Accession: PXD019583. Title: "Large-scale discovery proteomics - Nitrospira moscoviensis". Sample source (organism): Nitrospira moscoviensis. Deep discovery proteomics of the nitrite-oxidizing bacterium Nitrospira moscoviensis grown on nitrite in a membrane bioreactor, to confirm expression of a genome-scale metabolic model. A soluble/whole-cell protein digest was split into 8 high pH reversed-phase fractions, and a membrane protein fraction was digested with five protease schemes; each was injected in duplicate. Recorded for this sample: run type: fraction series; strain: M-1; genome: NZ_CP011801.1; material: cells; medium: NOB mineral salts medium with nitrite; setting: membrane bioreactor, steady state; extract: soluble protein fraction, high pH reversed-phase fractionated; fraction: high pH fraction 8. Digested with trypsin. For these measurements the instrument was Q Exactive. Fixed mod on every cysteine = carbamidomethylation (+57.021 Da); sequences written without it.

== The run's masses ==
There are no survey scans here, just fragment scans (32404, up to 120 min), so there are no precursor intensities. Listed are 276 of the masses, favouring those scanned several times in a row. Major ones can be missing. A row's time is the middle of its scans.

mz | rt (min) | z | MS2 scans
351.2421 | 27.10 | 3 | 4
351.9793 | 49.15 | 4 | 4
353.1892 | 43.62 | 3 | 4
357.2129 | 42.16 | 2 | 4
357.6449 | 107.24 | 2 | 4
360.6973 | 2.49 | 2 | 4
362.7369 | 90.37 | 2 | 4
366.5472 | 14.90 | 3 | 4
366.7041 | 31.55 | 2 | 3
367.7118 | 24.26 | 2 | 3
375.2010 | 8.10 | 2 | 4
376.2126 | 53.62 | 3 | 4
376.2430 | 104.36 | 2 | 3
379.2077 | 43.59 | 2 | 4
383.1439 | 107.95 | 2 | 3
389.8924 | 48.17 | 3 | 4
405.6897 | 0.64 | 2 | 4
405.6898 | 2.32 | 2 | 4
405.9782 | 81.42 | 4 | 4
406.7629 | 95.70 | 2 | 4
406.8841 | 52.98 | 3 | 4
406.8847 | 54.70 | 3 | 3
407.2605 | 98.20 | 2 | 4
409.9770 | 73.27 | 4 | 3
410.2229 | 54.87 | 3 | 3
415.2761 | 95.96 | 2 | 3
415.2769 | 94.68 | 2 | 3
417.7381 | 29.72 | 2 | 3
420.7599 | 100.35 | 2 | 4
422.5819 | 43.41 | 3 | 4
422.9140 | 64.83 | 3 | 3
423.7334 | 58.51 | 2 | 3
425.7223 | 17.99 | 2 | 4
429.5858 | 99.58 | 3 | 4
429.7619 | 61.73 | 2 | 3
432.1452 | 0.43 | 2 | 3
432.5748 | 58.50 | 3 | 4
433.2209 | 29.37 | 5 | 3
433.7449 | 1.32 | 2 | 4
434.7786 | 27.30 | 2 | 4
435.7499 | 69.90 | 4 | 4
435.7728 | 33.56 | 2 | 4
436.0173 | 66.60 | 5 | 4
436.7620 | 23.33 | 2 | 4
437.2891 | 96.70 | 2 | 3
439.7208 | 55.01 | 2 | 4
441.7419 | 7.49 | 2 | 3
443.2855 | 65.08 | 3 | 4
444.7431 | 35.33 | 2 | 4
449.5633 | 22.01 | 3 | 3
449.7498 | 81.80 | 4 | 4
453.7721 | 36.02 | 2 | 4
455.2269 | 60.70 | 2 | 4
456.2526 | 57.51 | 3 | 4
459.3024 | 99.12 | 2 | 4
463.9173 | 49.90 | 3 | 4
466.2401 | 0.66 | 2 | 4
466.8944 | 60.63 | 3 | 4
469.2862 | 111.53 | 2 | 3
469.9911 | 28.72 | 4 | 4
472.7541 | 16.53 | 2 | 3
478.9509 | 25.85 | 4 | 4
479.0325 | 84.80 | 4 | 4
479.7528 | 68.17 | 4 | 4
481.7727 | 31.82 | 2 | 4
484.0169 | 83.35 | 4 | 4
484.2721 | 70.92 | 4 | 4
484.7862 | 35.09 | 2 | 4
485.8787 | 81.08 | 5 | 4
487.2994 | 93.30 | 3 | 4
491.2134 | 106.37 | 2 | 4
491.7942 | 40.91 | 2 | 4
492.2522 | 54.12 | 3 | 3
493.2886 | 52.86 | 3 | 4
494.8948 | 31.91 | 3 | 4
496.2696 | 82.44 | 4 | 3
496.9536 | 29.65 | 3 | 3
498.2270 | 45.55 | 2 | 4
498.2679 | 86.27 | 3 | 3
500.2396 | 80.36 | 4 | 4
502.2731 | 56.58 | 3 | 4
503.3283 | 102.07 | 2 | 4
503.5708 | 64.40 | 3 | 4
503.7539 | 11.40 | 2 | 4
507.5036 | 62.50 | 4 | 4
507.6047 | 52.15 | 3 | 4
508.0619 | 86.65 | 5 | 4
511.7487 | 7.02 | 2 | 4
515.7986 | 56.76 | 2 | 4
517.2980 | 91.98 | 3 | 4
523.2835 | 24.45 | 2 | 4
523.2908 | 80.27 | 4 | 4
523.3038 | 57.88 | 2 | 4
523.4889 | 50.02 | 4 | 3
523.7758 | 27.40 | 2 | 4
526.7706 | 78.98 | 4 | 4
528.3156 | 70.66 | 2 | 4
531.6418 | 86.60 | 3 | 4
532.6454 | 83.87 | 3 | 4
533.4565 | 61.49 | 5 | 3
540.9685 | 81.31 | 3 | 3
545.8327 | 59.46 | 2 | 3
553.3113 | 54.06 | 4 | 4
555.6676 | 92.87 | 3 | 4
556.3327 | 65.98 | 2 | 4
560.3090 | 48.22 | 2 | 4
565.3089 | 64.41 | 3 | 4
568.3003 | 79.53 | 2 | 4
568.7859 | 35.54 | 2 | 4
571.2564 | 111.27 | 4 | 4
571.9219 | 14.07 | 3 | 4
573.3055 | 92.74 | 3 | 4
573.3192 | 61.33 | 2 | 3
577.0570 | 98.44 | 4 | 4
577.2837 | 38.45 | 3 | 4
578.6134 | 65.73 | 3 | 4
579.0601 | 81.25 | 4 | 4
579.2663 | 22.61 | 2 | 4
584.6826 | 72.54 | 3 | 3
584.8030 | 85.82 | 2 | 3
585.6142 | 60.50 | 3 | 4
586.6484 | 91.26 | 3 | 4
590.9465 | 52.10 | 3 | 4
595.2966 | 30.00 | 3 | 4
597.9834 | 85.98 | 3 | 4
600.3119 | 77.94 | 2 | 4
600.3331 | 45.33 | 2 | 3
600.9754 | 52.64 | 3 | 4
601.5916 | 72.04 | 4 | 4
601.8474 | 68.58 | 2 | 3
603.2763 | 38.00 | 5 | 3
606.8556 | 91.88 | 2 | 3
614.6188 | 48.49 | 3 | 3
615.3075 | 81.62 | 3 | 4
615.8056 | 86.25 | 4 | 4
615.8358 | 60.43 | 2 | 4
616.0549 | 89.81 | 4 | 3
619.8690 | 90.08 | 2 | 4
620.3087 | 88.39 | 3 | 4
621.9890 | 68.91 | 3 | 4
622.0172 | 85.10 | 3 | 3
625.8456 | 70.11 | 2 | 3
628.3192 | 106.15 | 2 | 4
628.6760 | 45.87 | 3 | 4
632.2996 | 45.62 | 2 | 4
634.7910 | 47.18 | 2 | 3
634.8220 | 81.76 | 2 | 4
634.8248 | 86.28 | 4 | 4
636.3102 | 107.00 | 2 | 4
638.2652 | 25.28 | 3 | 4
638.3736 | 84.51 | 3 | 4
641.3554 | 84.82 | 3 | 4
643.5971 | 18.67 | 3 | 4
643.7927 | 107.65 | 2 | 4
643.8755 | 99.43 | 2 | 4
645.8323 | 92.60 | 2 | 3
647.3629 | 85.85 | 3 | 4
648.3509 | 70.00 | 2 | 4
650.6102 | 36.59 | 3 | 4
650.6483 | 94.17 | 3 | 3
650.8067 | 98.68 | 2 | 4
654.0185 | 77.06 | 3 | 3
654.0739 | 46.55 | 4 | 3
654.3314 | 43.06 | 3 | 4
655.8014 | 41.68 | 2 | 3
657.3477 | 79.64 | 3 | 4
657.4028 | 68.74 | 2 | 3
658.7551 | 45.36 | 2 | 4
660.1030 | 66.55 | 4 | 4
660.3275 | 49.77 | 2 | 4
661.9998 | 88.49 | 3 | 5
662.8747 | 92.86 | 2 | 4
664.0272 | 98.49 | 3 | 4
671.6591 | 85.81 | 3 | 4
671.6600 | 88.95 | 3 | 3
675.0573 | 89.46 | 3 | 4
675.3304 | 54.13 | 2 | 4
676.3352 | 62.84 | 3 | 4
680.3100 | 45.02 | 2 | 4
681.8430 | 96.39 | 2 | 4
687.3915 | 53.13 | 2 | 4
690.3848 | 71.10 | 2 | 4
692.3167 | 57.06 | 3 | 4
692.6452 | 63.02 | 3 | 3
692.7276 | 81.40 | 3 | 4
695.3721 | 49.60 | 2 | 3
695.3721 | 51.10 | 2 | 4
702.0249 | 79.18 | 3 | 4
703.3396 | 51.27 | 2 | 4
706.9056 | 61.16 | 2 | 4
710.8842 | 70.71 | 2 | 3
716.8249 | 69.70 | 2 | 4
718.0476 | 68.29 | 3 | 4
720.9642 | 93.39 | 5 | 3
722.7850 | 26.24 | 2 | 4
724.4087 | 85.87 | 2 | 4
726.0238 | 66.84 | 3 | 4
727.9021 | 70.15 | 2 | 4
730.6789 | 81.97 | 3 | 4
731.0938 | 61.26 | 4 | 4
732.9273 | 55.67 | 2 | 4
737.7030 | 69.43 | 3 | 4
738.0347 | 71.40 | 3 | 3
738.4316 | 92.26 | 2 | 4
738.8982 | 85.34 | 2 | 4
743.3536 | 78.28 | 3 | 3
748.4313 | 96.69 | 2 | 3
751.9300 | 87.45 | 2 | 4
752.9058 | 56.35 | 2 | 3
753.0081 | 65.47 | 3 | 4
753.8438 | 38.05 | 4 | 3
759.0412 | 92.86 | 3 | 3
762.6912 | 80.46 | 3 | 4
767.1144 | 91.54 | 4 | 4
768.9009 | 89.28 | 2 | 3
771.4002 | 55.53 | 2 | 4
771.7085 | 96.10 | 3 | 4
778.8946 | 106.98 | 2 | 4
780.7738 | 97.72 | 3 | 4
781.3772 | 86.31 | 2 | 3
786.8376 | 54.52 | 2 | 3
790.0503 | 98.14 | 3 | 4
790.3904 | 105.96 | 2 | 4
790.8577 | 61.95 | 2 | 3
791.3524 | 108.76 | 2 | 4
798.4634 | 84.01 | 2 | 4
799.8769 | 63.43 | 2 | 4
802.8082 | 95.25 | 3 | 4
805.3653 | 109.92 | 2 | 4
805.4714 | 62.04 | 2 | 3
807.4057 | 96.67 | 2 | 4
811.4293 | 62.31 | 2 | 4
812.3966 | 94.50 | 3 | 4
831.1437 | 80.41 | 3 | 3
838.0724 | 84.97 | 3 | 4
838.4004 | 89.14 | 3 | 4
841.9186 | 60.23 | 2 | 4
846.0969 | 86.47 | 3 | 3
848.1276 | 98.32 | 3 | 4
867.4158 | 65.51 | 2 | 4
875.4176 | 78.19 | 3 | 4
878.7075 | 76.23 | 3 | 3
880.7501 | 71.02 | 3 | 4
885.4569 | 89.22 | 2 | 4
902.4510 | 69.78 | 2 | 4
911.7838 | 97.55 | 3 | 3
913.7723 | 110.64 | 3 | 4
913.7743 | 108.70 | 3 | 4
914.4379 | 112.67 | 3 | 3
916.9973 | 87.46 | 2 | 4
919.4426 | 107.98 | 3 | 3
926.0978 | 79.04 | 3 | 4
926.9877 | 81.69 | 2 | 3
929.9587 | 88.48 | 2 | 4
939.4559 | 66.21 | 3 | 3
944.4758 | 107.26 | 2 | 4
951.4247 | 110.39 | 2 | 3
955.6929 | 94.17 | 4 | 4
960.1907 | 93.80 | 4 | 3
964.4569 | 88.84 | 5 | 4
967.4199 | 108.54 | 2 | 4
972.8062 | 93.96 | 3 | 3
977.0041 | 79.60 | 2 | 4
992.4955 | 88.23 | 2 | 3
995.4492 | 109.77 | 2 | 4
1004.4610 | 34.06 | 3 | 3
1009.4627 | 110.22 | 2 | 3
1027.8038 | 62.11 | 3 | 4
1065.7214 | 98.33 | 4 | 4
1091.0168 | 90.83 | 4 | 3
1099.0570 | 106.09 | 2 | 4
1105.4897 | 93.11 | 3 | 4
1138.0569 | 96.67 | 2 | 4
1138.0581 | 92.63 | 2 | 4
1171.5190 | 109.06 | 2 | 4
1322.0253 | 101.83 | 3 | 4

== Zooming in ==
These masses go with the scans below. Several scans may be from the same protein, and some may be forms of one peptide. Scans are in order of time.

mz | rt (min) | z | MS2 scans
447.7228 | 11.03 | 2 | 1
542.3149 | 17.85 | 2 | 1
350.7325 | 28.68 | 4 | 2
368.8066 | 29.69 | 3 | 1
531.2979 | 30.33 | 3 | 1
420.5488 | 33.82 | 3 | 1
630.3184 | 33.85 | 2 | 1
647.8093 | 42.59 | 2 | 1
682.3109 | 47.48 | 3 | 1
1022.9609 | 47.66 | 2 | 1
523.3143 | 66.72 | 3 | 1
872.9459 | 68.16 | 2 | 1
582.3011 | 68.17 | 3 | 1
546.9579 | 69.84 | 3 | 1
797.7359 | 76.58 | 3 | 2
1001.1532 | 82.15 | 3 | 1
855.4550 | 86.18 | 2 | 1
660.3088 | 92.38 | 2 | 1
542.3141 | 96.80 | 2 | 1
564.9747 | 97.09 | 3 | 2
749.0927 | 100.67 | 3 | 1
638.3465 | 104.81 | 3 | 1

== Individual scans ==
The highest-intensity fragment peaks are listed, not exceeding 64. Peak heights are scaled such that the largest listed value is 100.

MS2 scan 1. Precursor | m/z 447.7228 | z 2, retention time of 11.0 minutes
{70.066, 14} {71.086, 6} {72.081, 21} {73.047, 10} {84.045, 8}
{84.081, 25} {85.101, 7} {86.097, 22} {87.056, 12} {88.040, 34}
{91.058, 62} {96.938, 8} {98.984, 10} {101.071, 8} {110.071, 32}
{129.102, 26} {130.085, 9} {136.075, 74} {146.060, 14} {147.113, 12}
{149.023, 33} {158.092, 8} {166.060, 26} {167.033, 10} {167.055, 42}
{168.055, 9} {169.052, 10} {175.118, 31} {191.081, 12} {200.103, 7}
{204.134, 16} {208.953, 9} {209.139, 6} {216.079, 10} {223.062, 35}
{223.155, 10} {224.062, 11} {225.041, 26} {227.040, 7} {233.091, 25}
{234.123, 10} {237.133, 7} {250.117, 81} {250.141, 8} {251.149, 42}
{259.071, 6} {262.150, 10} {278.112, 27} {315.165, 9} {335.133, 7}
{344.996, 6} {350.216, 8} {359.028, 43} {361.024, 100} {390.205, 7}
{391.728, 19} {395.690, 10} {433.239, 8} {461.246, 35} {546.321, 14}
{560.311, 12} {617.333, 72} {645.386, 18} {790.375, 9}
Assignments: y1 +R = 175.12, y2 +S = 262.15, y3 +Q = 390.21, y4 +A = 461.25, y5 +V = 560.31, y6 +G = 617.33, b2 +NY = 278.11, b3 +G = 335.13, y1-NH3 = 158.09, a1 = 87.06, a2 = 250.12, imm. V = 72.08, imm. Q-NH3 = 84.05, imm. Q = 101.07, imm. Y = 136.08
Rank 1: NYGVAQSR
Estimated confidence: near certain, 99%
Probably mixed in: LHVLTQGK/2 at m/z 448.27, with y1 = 147.11, y2 = 204.13, b2 = 251.15, b3 = 350.22, y4 = 433.24, y5 = 546.32, y6 = 645.39

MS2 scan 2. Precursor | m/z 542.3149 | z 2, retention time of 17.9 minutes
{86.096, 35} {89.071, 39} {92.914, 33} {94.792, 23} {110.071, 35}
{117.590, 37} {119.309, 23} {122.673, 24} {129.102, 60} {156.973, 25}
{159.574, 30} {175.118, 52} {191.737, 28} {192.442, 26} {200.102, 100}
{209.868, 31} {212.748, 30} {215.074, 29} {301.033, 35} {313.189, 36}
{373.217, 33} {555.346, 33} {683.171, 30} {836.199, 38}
Assignments: y1 +R = 175.12, y3 +PT = 373.22, b2 +AQ = 200.10, b3 +L = 313.19, imm. L/I = 86.10
Rank 1: AQLIERPTR
Estimated confidence: near certain, 99%

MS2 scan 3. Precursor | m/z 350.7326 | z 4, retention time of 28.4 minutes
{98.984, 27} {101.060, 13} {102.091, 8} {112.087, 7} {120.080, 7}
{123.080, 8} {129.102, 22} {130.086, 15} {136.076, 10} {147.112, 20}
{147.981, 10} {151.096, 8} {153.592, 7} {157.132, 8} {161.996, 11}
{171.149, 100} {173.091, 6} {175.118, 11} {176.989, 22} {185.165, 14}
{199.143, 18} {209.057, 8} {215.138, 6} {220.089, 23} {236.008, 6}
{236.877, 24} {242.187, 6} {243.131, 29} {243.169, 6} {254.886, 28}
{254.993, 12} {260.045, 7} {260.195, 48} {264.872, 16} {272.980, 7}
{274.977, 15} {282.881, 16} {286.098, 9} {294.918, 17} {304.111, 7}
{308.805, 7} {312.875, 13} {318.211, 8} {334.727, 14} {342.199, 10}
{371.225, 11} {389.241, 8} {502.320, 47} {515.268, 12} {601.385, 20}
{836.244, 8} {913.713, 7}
Assignments: none made
Rank 1: no reliable match

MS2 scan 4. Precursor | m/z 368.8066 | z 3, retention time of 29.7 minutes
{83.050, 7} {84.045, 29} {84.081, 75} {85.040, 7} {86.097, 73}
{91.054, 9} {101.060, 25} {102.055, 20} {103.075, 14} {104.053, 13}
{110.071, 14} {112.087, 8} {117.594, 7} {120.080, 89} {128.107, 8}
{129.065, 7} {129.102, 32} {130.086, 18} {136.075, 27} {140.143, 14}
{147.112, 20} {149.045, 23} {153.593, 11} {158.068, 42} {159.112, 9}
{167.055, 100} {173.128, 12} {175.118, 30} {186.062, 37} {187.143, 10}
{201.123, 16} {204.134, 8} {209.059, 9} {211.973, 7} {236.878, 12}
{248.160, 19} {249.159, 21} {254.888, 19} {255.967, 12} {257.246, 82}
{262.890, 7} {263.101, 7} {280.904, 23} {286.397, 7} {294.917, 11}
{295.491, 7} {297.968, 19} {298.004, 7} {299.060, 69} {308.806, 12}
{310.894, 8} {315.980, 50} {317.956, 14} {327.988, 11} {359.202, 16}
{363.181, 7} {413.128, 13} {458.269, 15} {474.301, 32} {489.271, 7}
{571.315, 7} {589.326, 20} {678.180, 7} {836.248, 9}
Assignments: none made
Rank 1: unknown

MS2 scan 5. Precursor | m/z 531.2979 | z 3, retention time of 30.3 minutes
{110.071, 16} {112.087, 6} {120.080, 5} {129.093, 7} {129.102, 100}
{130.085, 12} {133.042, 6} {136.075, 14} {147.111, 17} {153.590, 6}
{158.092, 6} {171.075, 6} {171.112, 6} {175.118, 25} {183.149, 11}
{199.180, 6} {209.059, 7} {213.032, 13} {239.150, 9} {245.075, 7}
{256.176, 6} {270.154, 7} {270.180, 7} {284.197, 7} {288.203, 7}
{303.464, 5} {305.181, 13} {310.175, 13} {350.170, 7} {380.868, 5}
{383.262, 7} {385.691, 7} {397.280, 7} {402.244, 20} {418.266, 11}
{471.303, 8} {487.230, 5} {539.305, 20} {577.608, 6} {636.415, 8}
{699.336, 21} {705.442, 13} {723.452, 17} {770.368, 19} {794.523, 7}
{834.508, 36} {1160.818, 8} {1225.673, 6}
Assignments: y1 +R = 175.12, y4 +GAV = 402.24, y5 +H = 539.31, y5(2+) = 270.15, y6 +C = 699.34, y6(2+) = 350.17, y7 +A = 770.37, y7(2+) = 385.69, b2 +VR = 256.18, b6 = 636.42, b7 +S = 723.45, y1-NH3 = 158.09, b2-NH3 = 239.15, b2-NH3(2+) = 120.08, b7-H2O = 705.44, int. VLA = 284.20, imm. H = 110.07, imm. R-NH3 = 112.09, imm. C(cam) = 133.04
Rank 1: VRPVLASVACHGAVR
Estimated confidence: near certain, 99%

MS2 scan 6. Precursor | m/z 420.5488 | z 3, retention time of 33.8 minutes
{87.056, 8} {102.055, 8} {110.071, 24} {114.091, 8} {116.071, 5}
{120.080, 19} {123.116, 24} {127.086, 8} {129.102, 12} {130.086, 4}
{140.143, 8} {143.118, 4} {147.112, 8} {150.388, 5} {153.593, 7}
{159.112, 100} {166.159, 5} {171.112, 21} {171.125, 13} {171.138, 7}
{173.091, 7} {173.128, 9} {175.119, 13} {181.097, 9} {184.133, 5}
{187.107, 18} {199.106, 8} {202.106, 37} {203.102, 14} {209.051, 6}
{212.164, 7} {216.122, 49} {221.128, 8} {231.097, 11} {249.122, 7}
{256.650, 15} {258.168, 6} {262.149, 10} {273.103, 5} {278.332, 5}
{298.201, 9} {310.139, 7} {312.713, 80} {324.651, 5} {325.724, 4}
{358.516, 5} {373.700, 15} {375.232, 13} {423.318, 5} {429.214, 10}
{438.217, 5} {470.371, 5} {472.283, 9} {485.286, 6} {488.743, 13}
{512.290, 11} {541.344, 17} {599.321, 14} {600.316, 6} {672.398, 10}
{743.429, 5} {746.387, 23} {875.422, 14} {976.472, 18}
Assignments: y1 +R = 175.12, y2 +S = 262.15, y3 +I = 375.23, y4 +H = 512.29, y4(2+) = 256.65, y5 +S = 599.32, y6 +F = 746.39, y6(2+) = 373.70, y7 +E = 875.42, y7(2+) = 438.22, y8 +T = 976.47, y8(2+) = 488.74, y9(3+) +P = 358.52, b2 +SV = 187.11, y7-H2O(2+) = 429.21, a2 = 159.11, imm. E = 102.06, imm. H = 110.07, imm. F = 120.08
Rank 1: SVPTEFSHISR
Estimated confidence: near certain, 99%

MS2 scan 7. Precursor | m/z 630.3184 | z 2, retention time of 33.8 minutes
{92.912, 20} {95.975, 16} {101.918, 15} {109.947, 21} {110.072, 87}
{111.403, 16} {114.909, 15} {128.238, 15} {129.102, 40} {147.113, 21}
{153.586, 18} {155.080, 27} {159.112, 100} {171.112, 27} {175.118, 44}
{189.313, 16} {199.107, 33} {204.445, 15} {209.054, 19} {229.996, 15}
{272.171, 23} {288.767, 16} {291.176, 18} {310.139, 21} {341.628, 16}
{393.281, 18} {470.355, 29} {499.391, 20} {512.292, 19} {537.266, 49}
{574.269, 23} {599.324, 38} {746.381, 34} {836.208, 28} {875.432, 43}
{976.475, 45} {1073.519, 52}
Same neutral mass as scan 6, in a different charge state and at about the same time. Recurring here: that scan's y1, y4, y5, y6, y7 and y8.
Assignments: y1 +R = 175.12, y4 +HIS = 512.29, y5 +S = 599.32, y6 +F = 746.38, y7 +E = 875.43, y8 +T = 976.48, y9 +P = 1073.52, y9(2+) = 537.27, a2 = 159.11, int. PT-CO = 171.11, int. PT = 199.11, imm. H = 110.07
Rank 1: SVPTEFSHISR
Estimated confidence: near certain, 99%

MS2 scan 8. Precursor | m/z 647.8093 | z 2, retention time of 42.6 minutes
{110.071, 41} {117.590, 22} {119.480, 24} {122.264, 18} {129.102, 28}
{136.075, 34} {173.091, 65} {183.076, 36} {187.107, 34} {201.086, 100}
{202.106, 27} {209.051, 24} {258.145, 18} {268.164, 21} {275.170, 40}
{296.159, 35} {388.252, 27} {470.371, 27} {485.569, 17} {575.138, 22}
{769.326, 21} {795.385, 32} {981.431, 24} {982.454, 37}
Assignments: y2 +QK = 275.17, y3 +I = 388.25, y6 +YDE = 795.39, b2 +EA = 201.09, y1-H2O = 129.10, y2-NH3 = 258.15, b2-H2O = 183.08, b3-H2O = 296.16, a2 = 173.09, imm. Y = 136.08
Rank 1: EAIADYDEIQK
Estimated confidence: very likely, 90%

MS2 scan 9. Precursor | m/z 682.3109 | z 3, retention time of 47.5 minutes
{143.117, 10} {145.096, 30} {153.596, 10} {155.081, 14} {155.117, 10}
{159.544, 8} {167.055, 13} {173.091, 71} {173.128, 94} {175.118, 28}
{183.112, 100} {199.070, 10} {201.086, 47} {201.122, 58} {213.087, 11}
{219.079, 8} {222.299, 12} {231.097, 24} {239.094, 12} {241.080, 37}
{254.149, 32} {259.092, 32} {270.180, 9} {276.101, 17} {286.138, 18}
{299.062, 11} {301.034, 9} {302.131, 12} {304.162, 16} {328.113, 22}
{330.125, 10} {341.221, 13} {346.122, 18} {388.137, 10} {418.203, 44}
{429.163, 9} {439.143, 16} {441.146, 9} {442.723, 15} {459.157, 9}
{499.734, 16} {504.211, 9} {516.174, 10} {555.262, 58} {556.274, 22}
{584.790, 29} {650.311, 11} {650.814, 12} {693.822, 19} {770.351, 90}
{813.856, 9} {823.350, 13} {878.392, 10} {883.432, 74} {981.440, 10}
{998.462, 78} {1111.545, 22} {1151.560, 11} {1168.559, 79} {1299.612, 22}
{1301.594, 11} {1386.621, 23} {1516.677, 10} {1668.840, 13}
Assignments: y1 +R = 175.12, y2 +E = 304.16, y3 +N = 418.20, y4 +H = 555.26, y6 +SQ = 770.35, y7 +L = 883.43, y8 +D = 998.46, y8(2+) = 499.73, y9 +L = 1111.55, y9(2+) = 556.27, y10 +G = 1168.56, y10(2+) = 584.79, y11 +M = 1299.61, y11(2+) = 650.31, y12(2+) +S = 693.82, b2 +VT = 201.12, y8-NH3 = 981.44, y14-H2O(2+) = 813.86, b2-H2O = 183.11, b3-H2O = 254.15, a2 = 173.13, int. TA-CO = 145.10, int. TA-H2O = 155.08, int. TA = 173.09, int. AE = 201.09, int. SM = 219.08, int. EE-CO = 231.10, int. EE-H2O = 241.08, int. EE = 259.09, int. SMG = 276.10, int. GLD = 286.14, int. TAE = 302.13, int. EES-H2O = 328.11, int. EES = 346.12, y11(2+) M+1 = 650.81
Rank 1: VTAEEESMGLDLSQHNER
Estimated confidence: near certain, 99%

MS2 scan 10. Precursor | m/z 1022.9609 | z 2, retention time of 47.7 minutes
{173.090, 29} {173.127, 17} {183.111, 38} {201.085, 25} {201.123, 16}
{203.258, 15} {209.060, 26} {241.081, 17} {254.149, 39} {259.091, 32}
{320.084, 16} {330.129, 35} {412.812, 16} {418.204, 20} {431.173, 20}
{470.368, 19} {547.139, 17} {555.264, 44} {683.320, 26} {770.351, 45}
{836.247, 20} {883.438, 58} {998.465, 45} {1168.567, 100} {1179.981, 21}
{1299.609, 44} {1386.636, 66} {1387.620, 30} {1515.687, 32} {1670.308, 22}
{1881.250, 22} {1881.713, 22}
Same neutral mass as scan 9, at another charge and at about the same time. Recurring here: that scan's b2, y3, y4, y6, y7, y8, y10 and y11.
Assignments: y3 +NER = 418.20, y4 +H = 555.26, y5 +Q = 683.32, y6 +S = 770.35, y7 +L = 883.44, y8 +D = 998.47, y10 +GL = 1168.57, y11 +M = 1299.61, y12 +S = 1386.64, y13 +E = 1515.69, b2 +VT = 201.12, b2-H2O = 183.11, b3-H2O = 254.15, a2 = 173.13, int. TA = 173.09, int. AE = 201.09, int. EE-H2O = 241.08, int. EE = 259.09, int. AEE = 330.13, int. TAEE = 431.17
Rank 1: VTAEEESMGLDLSQHNER
Estimated confidence: near certain, 99%

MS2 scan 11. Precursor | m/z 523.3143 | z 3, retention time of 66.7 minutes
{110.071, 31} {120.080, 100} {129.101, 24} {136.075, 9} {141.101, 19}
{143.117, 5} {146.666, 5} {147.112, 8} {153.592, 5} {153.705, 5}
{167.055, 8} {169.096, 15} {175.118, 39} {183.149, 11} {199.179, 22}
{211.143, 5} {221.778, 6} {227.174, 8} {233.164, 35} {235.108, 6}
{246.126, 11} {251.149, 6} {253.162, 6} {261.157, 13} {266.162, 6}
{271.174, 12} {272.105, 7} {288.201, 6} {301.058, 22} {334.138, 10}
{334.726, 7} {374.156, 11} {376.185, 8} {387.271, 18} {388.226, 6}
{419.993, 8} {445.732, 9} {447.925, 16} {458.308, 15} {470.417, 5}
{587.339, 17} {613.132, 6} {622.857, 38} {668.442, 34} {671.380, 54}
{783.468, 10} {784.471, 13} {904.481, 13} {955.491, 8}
Assignments: y1 +R = 175.12, y2 +L = 288.20, y3 +V = 387.27, y8 = 904.48, y10(2+) +LR = 587.34, y11(2+) +A = 622.86, y12(2+) +P = 671.38, y12(3+) = 447.93, b2 +LL = 227.17, y2-NH3 = 271.17, a2 = 199.18, imm. Y = 136.08
Rank 1: LLPALRPAYADVLR
Estimated confidence: near certain, 98%

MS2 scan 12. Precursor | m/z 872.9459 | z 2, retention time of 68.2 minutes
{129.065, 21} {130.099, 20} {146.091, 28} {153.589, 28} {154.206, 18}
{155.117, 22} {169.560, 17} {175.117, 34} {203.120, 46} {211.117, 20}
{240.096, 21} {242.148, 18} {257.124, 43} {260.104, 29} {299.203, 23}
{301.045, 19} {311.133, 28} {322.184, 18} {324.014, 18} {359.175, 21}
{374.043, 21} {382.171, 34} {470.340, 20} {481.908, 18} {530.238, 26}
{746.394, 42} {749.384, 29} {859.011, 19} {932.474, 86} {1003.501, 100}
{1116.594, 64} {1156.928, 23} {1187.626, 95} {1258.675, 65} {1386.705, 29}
Assignments: y1 +R = 175.12, y2 +F = 322.18, y6 = 746.39, y7 +W = 932.47, y8 +A = 1003.50, y9 +L = 1116.59, y10 +A = 1187.63, y11 +A = 1258.68, y12 +Q = 1386.71, b3 +VMQ = 359.18, y13-NH3(2+) = 749.38, a2 = 203.12, int. QQ = 257.12, int. MQ = 260.10
Rank 1: VMQQAALAWSTVHFR
Estimated confidence: near certain, 99%

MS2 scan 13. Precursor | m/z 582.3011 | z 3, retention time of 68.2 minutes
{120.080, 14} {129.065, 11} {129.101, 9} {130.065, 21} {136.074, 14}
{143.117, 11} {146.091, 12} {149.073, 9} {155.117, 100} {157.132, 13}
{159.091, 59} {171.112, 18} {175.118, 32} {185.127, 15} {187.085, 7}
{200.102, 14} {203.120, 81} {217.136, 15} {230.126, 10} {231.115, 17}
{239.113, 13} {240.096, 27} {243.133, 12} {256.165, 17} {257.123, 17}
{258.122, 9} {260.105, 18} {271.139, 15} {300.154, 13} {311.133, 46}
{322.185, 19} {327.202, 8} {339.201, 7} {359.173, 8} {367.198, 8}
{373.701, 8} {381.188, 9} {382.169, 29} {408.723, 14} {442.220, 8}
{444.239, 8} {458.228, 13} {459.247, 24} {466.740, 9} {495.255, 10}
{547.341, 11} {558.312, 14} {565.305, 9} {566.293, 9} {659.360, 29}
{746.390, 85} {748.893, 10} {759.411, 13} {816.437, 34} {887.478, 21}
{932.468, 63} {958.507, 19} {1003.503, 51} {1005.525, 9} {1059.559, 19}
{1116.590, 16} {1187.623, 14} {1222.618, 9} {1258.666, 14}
Same neutral mass as scan 12, in a different charge state and at about the same time. Recurring here: scan 12's y1, y2, y6, y7, y8, y9, y10 and y11.
Assignments: y1 +R = 175.12, y2 +F = 322.19, y3 +H = 459.25, y3(2+) = 230.13, y4 +V = 558.31, y5 +T = 659.36, y6 +S = 746.39, y6(2+) = 373.70, y7 +W = 932.47, y7(2+) = 466.74, y8 +A = 1003.50, y9 +L = 1116.59, y10 +A = 1187.62, y11 +A = 1258.67, b2 +VM = 231.12, b3 +Q = 359.17, y3-NH3 = 442.22, y7-NH3(2+) = 458.23, y13-H2O(2+) = 748.89, a2 = 203.12, int. AL-CO = 157.13, int. AL = 185.13, int. QA = 200.10, int. AAL = 256.17, int. QQ = 257.12, int. AW = 258.12, int. MQ = 260.11, int. QAA = 271.14, int. AALA = 327.20, imm. F = 120.08, imm. W = 159.09
Rank 1: VMQQAALAWSTVHFR
Estimated confidence: near certain, 99%

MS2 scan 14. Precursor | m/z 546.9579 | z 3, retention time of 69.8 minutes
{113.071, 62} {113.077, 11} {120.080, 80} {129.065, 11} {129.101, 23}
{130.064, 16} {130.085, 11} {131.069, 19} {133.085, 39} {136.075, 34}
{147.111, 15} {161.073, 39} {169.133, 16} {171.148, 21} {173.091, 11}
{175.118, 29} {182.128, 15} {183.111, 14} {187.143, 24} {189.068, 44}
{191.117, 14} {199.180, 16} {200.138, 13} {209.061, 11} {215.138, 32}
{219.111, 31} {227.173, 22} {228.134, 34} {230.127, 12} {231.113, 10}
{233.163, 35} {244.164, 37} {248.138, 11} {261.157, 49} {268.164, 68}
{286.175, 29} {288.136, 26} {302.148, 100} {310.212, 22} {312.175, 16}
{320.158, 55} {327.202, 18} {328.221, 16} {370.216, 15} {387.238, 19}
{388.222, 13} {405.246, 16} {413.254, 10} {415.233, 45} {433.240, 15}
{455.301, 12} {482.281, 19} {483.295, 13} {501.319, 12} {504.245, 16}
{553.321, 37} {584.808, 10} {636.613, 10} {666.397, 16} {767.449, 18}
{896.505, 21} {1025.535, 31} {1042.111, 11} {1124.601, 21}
Assignments: y1 +R = 175.12, y2 +H = 312.18, y4 +AV = 482.28, y5 +A = 553.32, y6 +I = 666.40, y7 +T = 767.45, y9 +EE = 1025.54, y10 +V = 1124.60, b2 +GM = 189.07, b3 +V = 288.14, a2 = 161.07
Rank 1: GMVVQVEETIAAVHR
Estimated confidence: near certain, 99%

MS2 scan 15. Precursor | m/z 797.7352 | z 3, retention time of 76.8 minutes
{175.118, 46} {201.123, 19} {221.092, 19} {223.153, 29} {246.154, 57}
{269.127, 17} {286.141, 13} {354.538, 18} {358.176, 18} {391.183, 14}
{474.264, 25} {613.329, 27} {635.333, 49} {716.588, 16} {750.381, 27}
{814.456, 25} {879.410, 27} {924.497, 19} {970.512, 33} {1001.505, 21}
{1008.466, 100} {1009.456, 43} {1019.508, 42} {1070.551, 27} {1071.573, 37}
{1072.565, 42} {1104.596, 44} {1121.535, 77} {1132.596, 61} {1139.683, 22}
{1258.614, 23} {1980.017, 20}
Assignments: none made
Rank 1: unknown

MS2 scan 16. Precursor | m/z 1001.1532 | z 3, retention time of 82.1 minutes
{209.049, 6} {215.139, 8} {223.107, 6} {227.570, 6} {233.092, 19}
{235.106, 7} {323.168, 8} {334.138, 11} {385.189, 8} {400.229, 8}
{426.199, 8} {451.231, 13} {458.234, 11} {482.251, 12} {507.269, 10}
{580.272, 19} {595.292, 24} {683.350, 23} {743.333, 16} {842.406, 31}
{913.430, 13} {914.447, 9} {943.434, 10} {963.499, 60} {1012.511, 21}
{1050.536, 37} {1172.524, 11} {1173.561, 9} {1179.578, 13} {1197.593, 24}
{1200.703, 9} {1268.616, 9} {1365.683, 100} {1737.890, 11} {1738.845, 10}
Assignments: y4 = 458.23, y5 +H = 595.29, y9 = 963.50, y9(2+) = 482.25, y10 +S = 1050.54, y11 +F = 1197.59, y12 +A = 1268.62, y13 +P = 1365.68, y13(2+) = 683.35, y16 +VCL = 1737.89, y11-H2O = 1179.58, b2-H2O = 233.09, b3-H2O = 334.14, a2 = 223.11, int. FS = 235.11, int. PGPA = 323.17, int. PAGAE = 426.20, int. PGPAGA = 451.23
Rank 1: YSTPGPAGAEYVAVCLPAFSPATVHRDPA
Estimated confidence: very likely, 90%

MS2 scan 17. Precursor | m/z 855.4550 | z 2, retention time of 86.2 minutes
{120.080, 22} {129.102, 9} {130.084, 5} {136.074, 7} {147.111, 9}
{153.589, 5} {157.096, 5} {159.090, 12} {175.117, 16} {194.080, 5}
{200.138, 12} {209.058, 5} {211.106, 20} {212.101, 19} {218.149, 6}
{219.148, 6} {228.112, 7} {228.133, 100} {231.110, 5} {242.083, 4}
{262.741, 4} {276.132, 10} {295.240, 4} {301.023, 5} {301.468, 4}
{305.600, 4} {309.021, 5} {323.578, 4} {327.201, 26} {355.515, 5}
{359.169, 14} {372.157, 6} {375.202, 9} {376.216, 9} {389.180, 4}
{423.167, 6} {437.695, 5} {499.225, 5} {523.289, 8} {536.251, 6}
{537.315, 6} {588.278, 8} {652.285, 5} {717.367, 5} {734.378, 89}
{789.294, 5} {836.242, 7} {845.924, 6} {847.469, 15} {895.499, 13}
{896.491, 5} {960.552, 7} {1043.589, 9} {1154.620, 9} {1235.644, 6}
Assignments: y1 +K = 147.11, y2 +A = 218.15, y4 +SA = 376.22, y5 +F = 523.29, y7 +PN = 734.38, y8 +L = 847.47, y9 +L = 960.55, y11 +QM[+15.9949] = 1235.64, b2 +VQ = 228.13, b3 +V = 327.20, y1-H2O = 129.10, y1-NH3 = 130.08, y7-NH3 = 717.37, y10-CH4SO = 1043.59, b2-NH3 = 211.11, a2 = 200.14, int. PN = 212.10, int. FQ = 276.13, int. PNF = 359.17, int. QVF = 375.20, int. QM[+15.9949]L = 389.18, int. FQM[+15.9949] = 423.17, int. FQM[+15.9949]L = 536.25, int. PNFSAA = 588.28, imm. F = 120.08
Rank 1: VQVFQM[+15.9949]LLPNFSAAK with an M+1 precursor
Estimated confidence: near certain, 99%

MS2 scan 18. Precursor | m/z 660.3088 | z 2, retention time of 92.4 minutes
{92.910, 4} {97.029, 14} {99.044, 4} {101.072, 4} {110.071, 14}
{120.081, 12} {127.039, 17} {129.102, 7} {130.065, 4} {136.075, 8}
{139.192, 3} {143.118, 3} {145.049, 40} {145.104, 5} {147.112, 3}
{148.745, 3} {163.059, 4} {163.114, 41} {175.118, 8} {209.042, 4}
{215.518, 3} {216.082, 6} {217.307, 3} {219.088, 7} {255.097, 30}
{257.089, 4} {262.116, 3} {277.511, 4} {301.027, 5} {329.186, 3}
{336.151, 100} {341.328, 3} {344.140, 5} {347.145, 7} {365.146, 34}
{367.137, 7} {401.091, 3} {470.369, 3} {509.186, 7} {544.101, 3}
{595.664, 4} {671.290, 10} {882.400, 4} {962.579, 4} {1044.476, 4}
Assignments: none made
Rank 1: no peptide assigned

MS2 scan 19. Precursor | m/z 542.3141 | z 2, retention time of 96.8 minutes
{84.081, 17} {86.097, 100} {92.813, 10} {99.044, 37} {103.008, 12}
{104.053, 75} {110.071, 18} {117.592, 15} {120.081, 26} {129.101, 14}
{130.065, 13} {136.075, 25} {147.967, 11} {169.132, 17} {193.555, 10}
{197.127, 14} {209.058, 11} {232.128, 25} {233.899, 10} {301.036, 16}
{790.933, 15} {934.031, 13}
Assignments: none made
Rank 1: unidentified

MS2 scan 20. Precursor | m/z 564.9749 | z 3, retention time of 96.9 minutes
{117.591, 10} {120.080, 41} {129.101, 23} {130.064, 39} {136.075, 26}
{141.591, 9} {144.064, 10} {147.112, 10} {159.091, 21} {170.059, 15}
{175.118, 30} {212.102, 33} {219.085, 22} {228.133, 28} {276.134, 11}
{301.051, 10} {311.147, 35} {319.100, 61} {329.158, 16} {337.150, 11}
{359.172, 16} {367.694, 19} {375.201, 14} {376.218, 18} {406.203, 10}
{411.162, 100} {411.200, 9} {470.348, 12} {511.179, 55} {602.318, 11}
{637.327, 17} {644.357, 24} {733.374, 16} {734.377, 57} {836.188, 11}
Assignments: y1 +K = 147.11, y4 +SAA = 376.22, y6 +NF = 637.33, y7 +P = 734.38, y7(2+) = 367.69, b2 +VQ = 228.13, b5 +VFQ = 602.32, b6 +M = 733.37, y1-H2O = 129.10, int. PNF = 359.17, int. QVF = 375.20, imm. F = 120.08
Rank 1: VQVFQMLLPNFSAAK
Estimated confidence: near certain, 98%

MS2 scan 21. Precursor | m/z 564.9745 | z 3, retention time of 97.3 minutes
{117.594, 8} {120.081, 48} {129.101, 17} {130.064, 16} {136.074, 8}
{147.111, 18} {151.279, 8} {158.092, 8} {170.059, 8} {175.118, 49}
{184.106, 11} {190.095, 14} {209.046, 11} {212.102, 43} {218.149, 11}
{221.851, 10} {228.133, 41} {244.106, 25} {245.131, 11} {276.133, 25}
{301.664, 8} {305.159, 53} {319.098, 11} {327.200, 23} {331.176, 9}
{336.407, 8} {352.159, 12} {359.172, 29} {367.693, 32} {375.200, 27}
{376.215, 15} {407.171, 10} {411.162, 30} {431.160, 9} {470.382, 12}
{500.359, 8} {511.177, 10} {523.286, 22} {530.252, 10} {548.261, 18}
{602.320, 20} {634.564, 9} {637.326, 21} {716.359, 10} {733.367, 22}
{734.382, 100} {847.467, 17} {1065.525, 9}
The same precursor as scan 20 and at about the same time. Shared peaks include scan 20's b2, b5, b6, y1, y4, y6, y7 and y7(2+).
Assignments: y1 +K = 147.11, y2 +A = 218.15, y4 +SA = 376.22, y5 +F = 523.29, y6 +N = 637.33, y7 +P = 734.38, y7(2+) = 367.69, y8 +L = 847.47, b2 +VQ = 228.13, b3 +V = 327.20, b5 +FQ = 602.32, b6 +M = 733.37, y1-H2O = 129.10, y7-H2O = 716.36, int. PN-CO = 184.11, int. PN = 212.10, int. ML = 245.13, int. FQ = 276.13, int. QVF = 375.20, int. FQM = 407.17, imm. F = 120.08
Rank 1: VQVFQMLLPNFSAAK
Estimated confidence: near certain, 99%

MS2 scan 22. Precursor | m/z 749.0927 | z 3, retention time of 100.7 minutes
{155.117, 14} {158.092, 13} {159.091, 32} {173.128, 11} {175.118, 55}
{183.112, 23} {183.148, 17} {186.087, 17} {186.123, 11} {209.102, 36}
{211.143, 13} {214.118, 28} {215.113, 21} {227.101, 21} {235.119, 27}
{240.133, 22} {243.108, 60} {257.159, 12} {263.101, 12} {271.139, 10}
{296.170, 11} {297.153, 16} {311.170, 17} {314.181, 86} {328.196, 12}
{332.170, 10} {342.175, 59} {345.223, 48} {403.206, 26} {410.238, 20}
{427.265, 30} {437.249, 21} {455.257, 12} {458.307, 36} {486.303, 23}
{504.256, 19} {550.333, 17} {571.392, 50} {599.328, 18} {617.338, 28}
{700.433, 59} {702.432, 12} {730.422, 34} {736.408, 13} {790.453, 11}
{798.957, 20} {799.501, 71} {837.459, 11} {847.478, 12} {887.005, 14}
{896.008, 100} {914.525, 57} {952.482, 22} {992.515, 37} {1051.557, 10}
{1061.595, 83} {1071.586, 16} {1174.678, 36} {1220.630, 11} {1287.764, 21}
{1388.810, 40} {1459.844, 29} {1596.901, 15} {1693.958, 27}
Assignments: y1 +R = 175.12, y3 +GL = 345.22, y4 +L = 458.31, y5 +L = 571.39, y6 +E = 700.43, y7 +V = 799.50, y8 +D = 914.53, y9 +F = 1061.60, y10 +I = 1174.68, y11 +L = 1287.76, y12 +T = 1388.81, y13 +A = 1459.84, y13(2+) = 730.42, y14 +H = 1596.90, y14(2+) = 798.96, y15 +P = 1693.96, y15(2+) = 847.48, y16(2+) +P = 896.01, b3 +GAG = 186.09, b4 +G = 243.11, b5 +V = 342.18, b6 +I = 455.26, b12 = 1071.59, y3-NH3 = 328.20, y16-H2O(2+) = 887.01, b6-H2O = 437.25, a3 = 158.09, a4 = 215.11, a5 = 314.18, a6 = 427.27, int. IP-CO = 183.15, int. HA = 209.10, int. IP = 211.14, int. GGV = 214.12, int. PH = 235.12, int. FD = 263.10, int. PPH = 332.17, int. PPHA = 403.21, int. PPHAT = 504.26, int. PPHATL = 617.34
Rank 1: GAGGVIPPHATLIFDVELLGLR
Estimated confidence: near certain, 99%
Probably mixed in: GTNDKESPMPAIHKPPISLSLPELAAVDTWLYVR/5 at m/z 750.00, with y4 = 550.33, y5 = 736.41, y6 = 837.46, y7 = 952.48, y8 = 1051.56

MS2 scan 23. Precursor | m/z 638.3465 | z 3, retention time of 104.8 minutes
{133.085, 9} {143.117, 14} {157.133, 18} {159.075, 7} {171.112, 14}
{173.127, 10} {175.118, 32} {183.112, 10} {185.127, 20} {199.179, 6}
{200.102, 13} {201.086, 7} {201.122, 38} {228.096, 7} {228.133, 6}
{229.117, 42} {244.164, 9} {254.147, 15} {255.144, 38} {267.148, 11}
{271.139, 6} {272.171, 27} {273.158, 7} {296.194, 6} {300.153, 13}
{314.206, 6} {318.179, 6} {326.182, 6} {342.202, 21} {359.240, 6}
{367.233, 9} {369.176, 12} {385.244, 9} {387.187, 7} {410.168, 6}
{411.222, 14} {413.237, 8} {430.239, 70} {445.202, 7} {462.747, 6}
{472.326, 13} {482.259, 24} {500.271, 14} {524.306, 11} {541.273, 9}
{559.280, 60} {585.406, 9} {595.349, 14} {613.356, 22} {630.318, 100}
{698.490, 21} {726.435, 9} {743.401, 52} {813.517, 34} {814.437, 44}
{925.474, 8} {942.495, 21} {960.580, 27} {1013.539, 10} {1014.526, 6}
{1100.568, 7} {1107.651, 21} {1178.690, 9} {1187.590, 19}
Assignments: y1 +R = 175.12, y2 +P = 272.17, y4 +SA = 430.24, y5 +E = 559.28, y6 +A = 630.32, y7 +L = 743.40, y8 +A = 814.44, y9 +Q = 942.50, y10 +A = 1013.54, y11 +S = 1100.57, y12 +S = 1187.59, b2 +ID = 229.12, b3 +L = 342.20, b4 +A = 413.24, b5 +S = 500.27, b6 +L = 613.36, b7 +L = 726.44, y2-NH3 = 255.14, y3-NH3 = 326.18, y5-H2O = 541.27, y5-H2O(2+) = 271.14, y9-NH3 = 925.47, y9-H2O(2+) = 462.75, b5-H2O = 482.26, b6-H2O = 595.35, a2 = 201.12, a3 = 314.21, a4 = 385.24, int. LA-CO = 157.13, int. AS = 159.08, int. LA = 185.13, int. AQ = 200.10, int. AE = 201.09, int. DLA = 300.15, int. DLAS = 387.19
Rank 1: IDLASLLSSAQALAESAPR
Estimated confidence: near certain, 99%

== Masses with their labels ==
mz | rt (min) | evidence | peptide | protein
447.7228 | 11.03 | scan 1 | NYGVAQSR | top6B
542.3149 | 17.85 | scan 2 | AQLIERPTR | Cupin (A0A0K2GHS6)
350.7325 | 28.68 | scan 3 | unassigned | -
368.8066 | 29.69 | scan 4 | unassigned | -
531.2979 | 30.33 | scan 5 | VRPVLASVACHGAVR | mutL
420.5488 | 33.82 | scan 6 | SVPTEFSHISR | mutL
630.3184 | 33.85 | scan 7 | SVPTEFSHISR | mutL
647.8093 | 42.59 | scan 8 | EAIADYDEIQK | top6B
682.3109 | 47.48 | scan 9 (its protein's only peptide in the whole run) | VTAEEESMGLDLSQHNER | amtB (rests on one peptide)
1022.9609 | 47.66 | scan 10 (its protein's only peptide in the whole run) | VTAEEESMGLDLSQHNER | amtB (rests on one peptide)
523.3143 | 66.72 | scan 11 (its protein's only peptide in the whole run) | LLPALRPAYADVLR | Sigma subunit DNA-directed RNA polymerase (A0A0K2GBK0) (rests on one peptide)
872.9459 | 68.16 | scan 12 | VMQQAALAWSTVHFR | mutL
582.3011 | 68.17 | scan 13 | VMQQAALAWSTVHFR | mutL
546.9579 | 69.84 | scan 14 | GMVVQVEETIAAVHR | Nitrogen regulation protein B (A0A0K2GHC1)
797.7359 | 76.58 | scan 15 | unassigned | -
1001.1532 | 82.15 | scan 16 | YSTPGPAGAEYVAVCLPAFSPATVHRDPA | Cupin (A0A0K2GHS6)
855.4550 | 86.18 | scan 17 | VQVFQM[+15.9949]LLPNFSAAK with an M+1 precursor | peptidylprolyl isomerase (A0A0K2GJH1)
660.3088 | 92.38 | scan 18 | unassigned | -
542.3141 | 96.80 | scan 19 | unassigned | -
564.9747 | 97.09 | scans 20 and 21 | VQVFQMLLPNFSAAK | peptidylprolyl isomerase (A0A0K2GJH1)
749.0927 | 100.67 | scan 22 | GAGGVIPPHATLIFDVELLGLR | fbp
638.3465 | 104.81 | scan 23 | IDLASLLSSAQALAESAPR | Nitrogen regulation protein B (A0A0K2GHC1)

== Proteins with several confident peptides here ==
- Scans 1 and 8: 2 peptides of Type 2 DNA topoisomerase 6 subunit B (top6B, A0A0K2GCK6). These scans cover residues 465-472 and 499-509 of its 681 residues.
- Scans 2 and 16: 2 peptides of Cupin (NITMOv2_4099, A0A0K2GHS6). These scans cover residues 2-10 and 93-121 of its 121 residues.
- Scans 5, 6, 7, 12 and 13: 3 peptides of DNA mismatch repair protein MutL (mutL, A0A0K2GGW3). These scans cover residues 168-193 and 529-543 of its 593 residues.
- Scans 14 and 23: 2 peptides of Nitrogen regulation protein B (NITMOv2_3971, A0A0K2GHC1). These scans cover residues 461-479 and 488-502 of its 652 residues.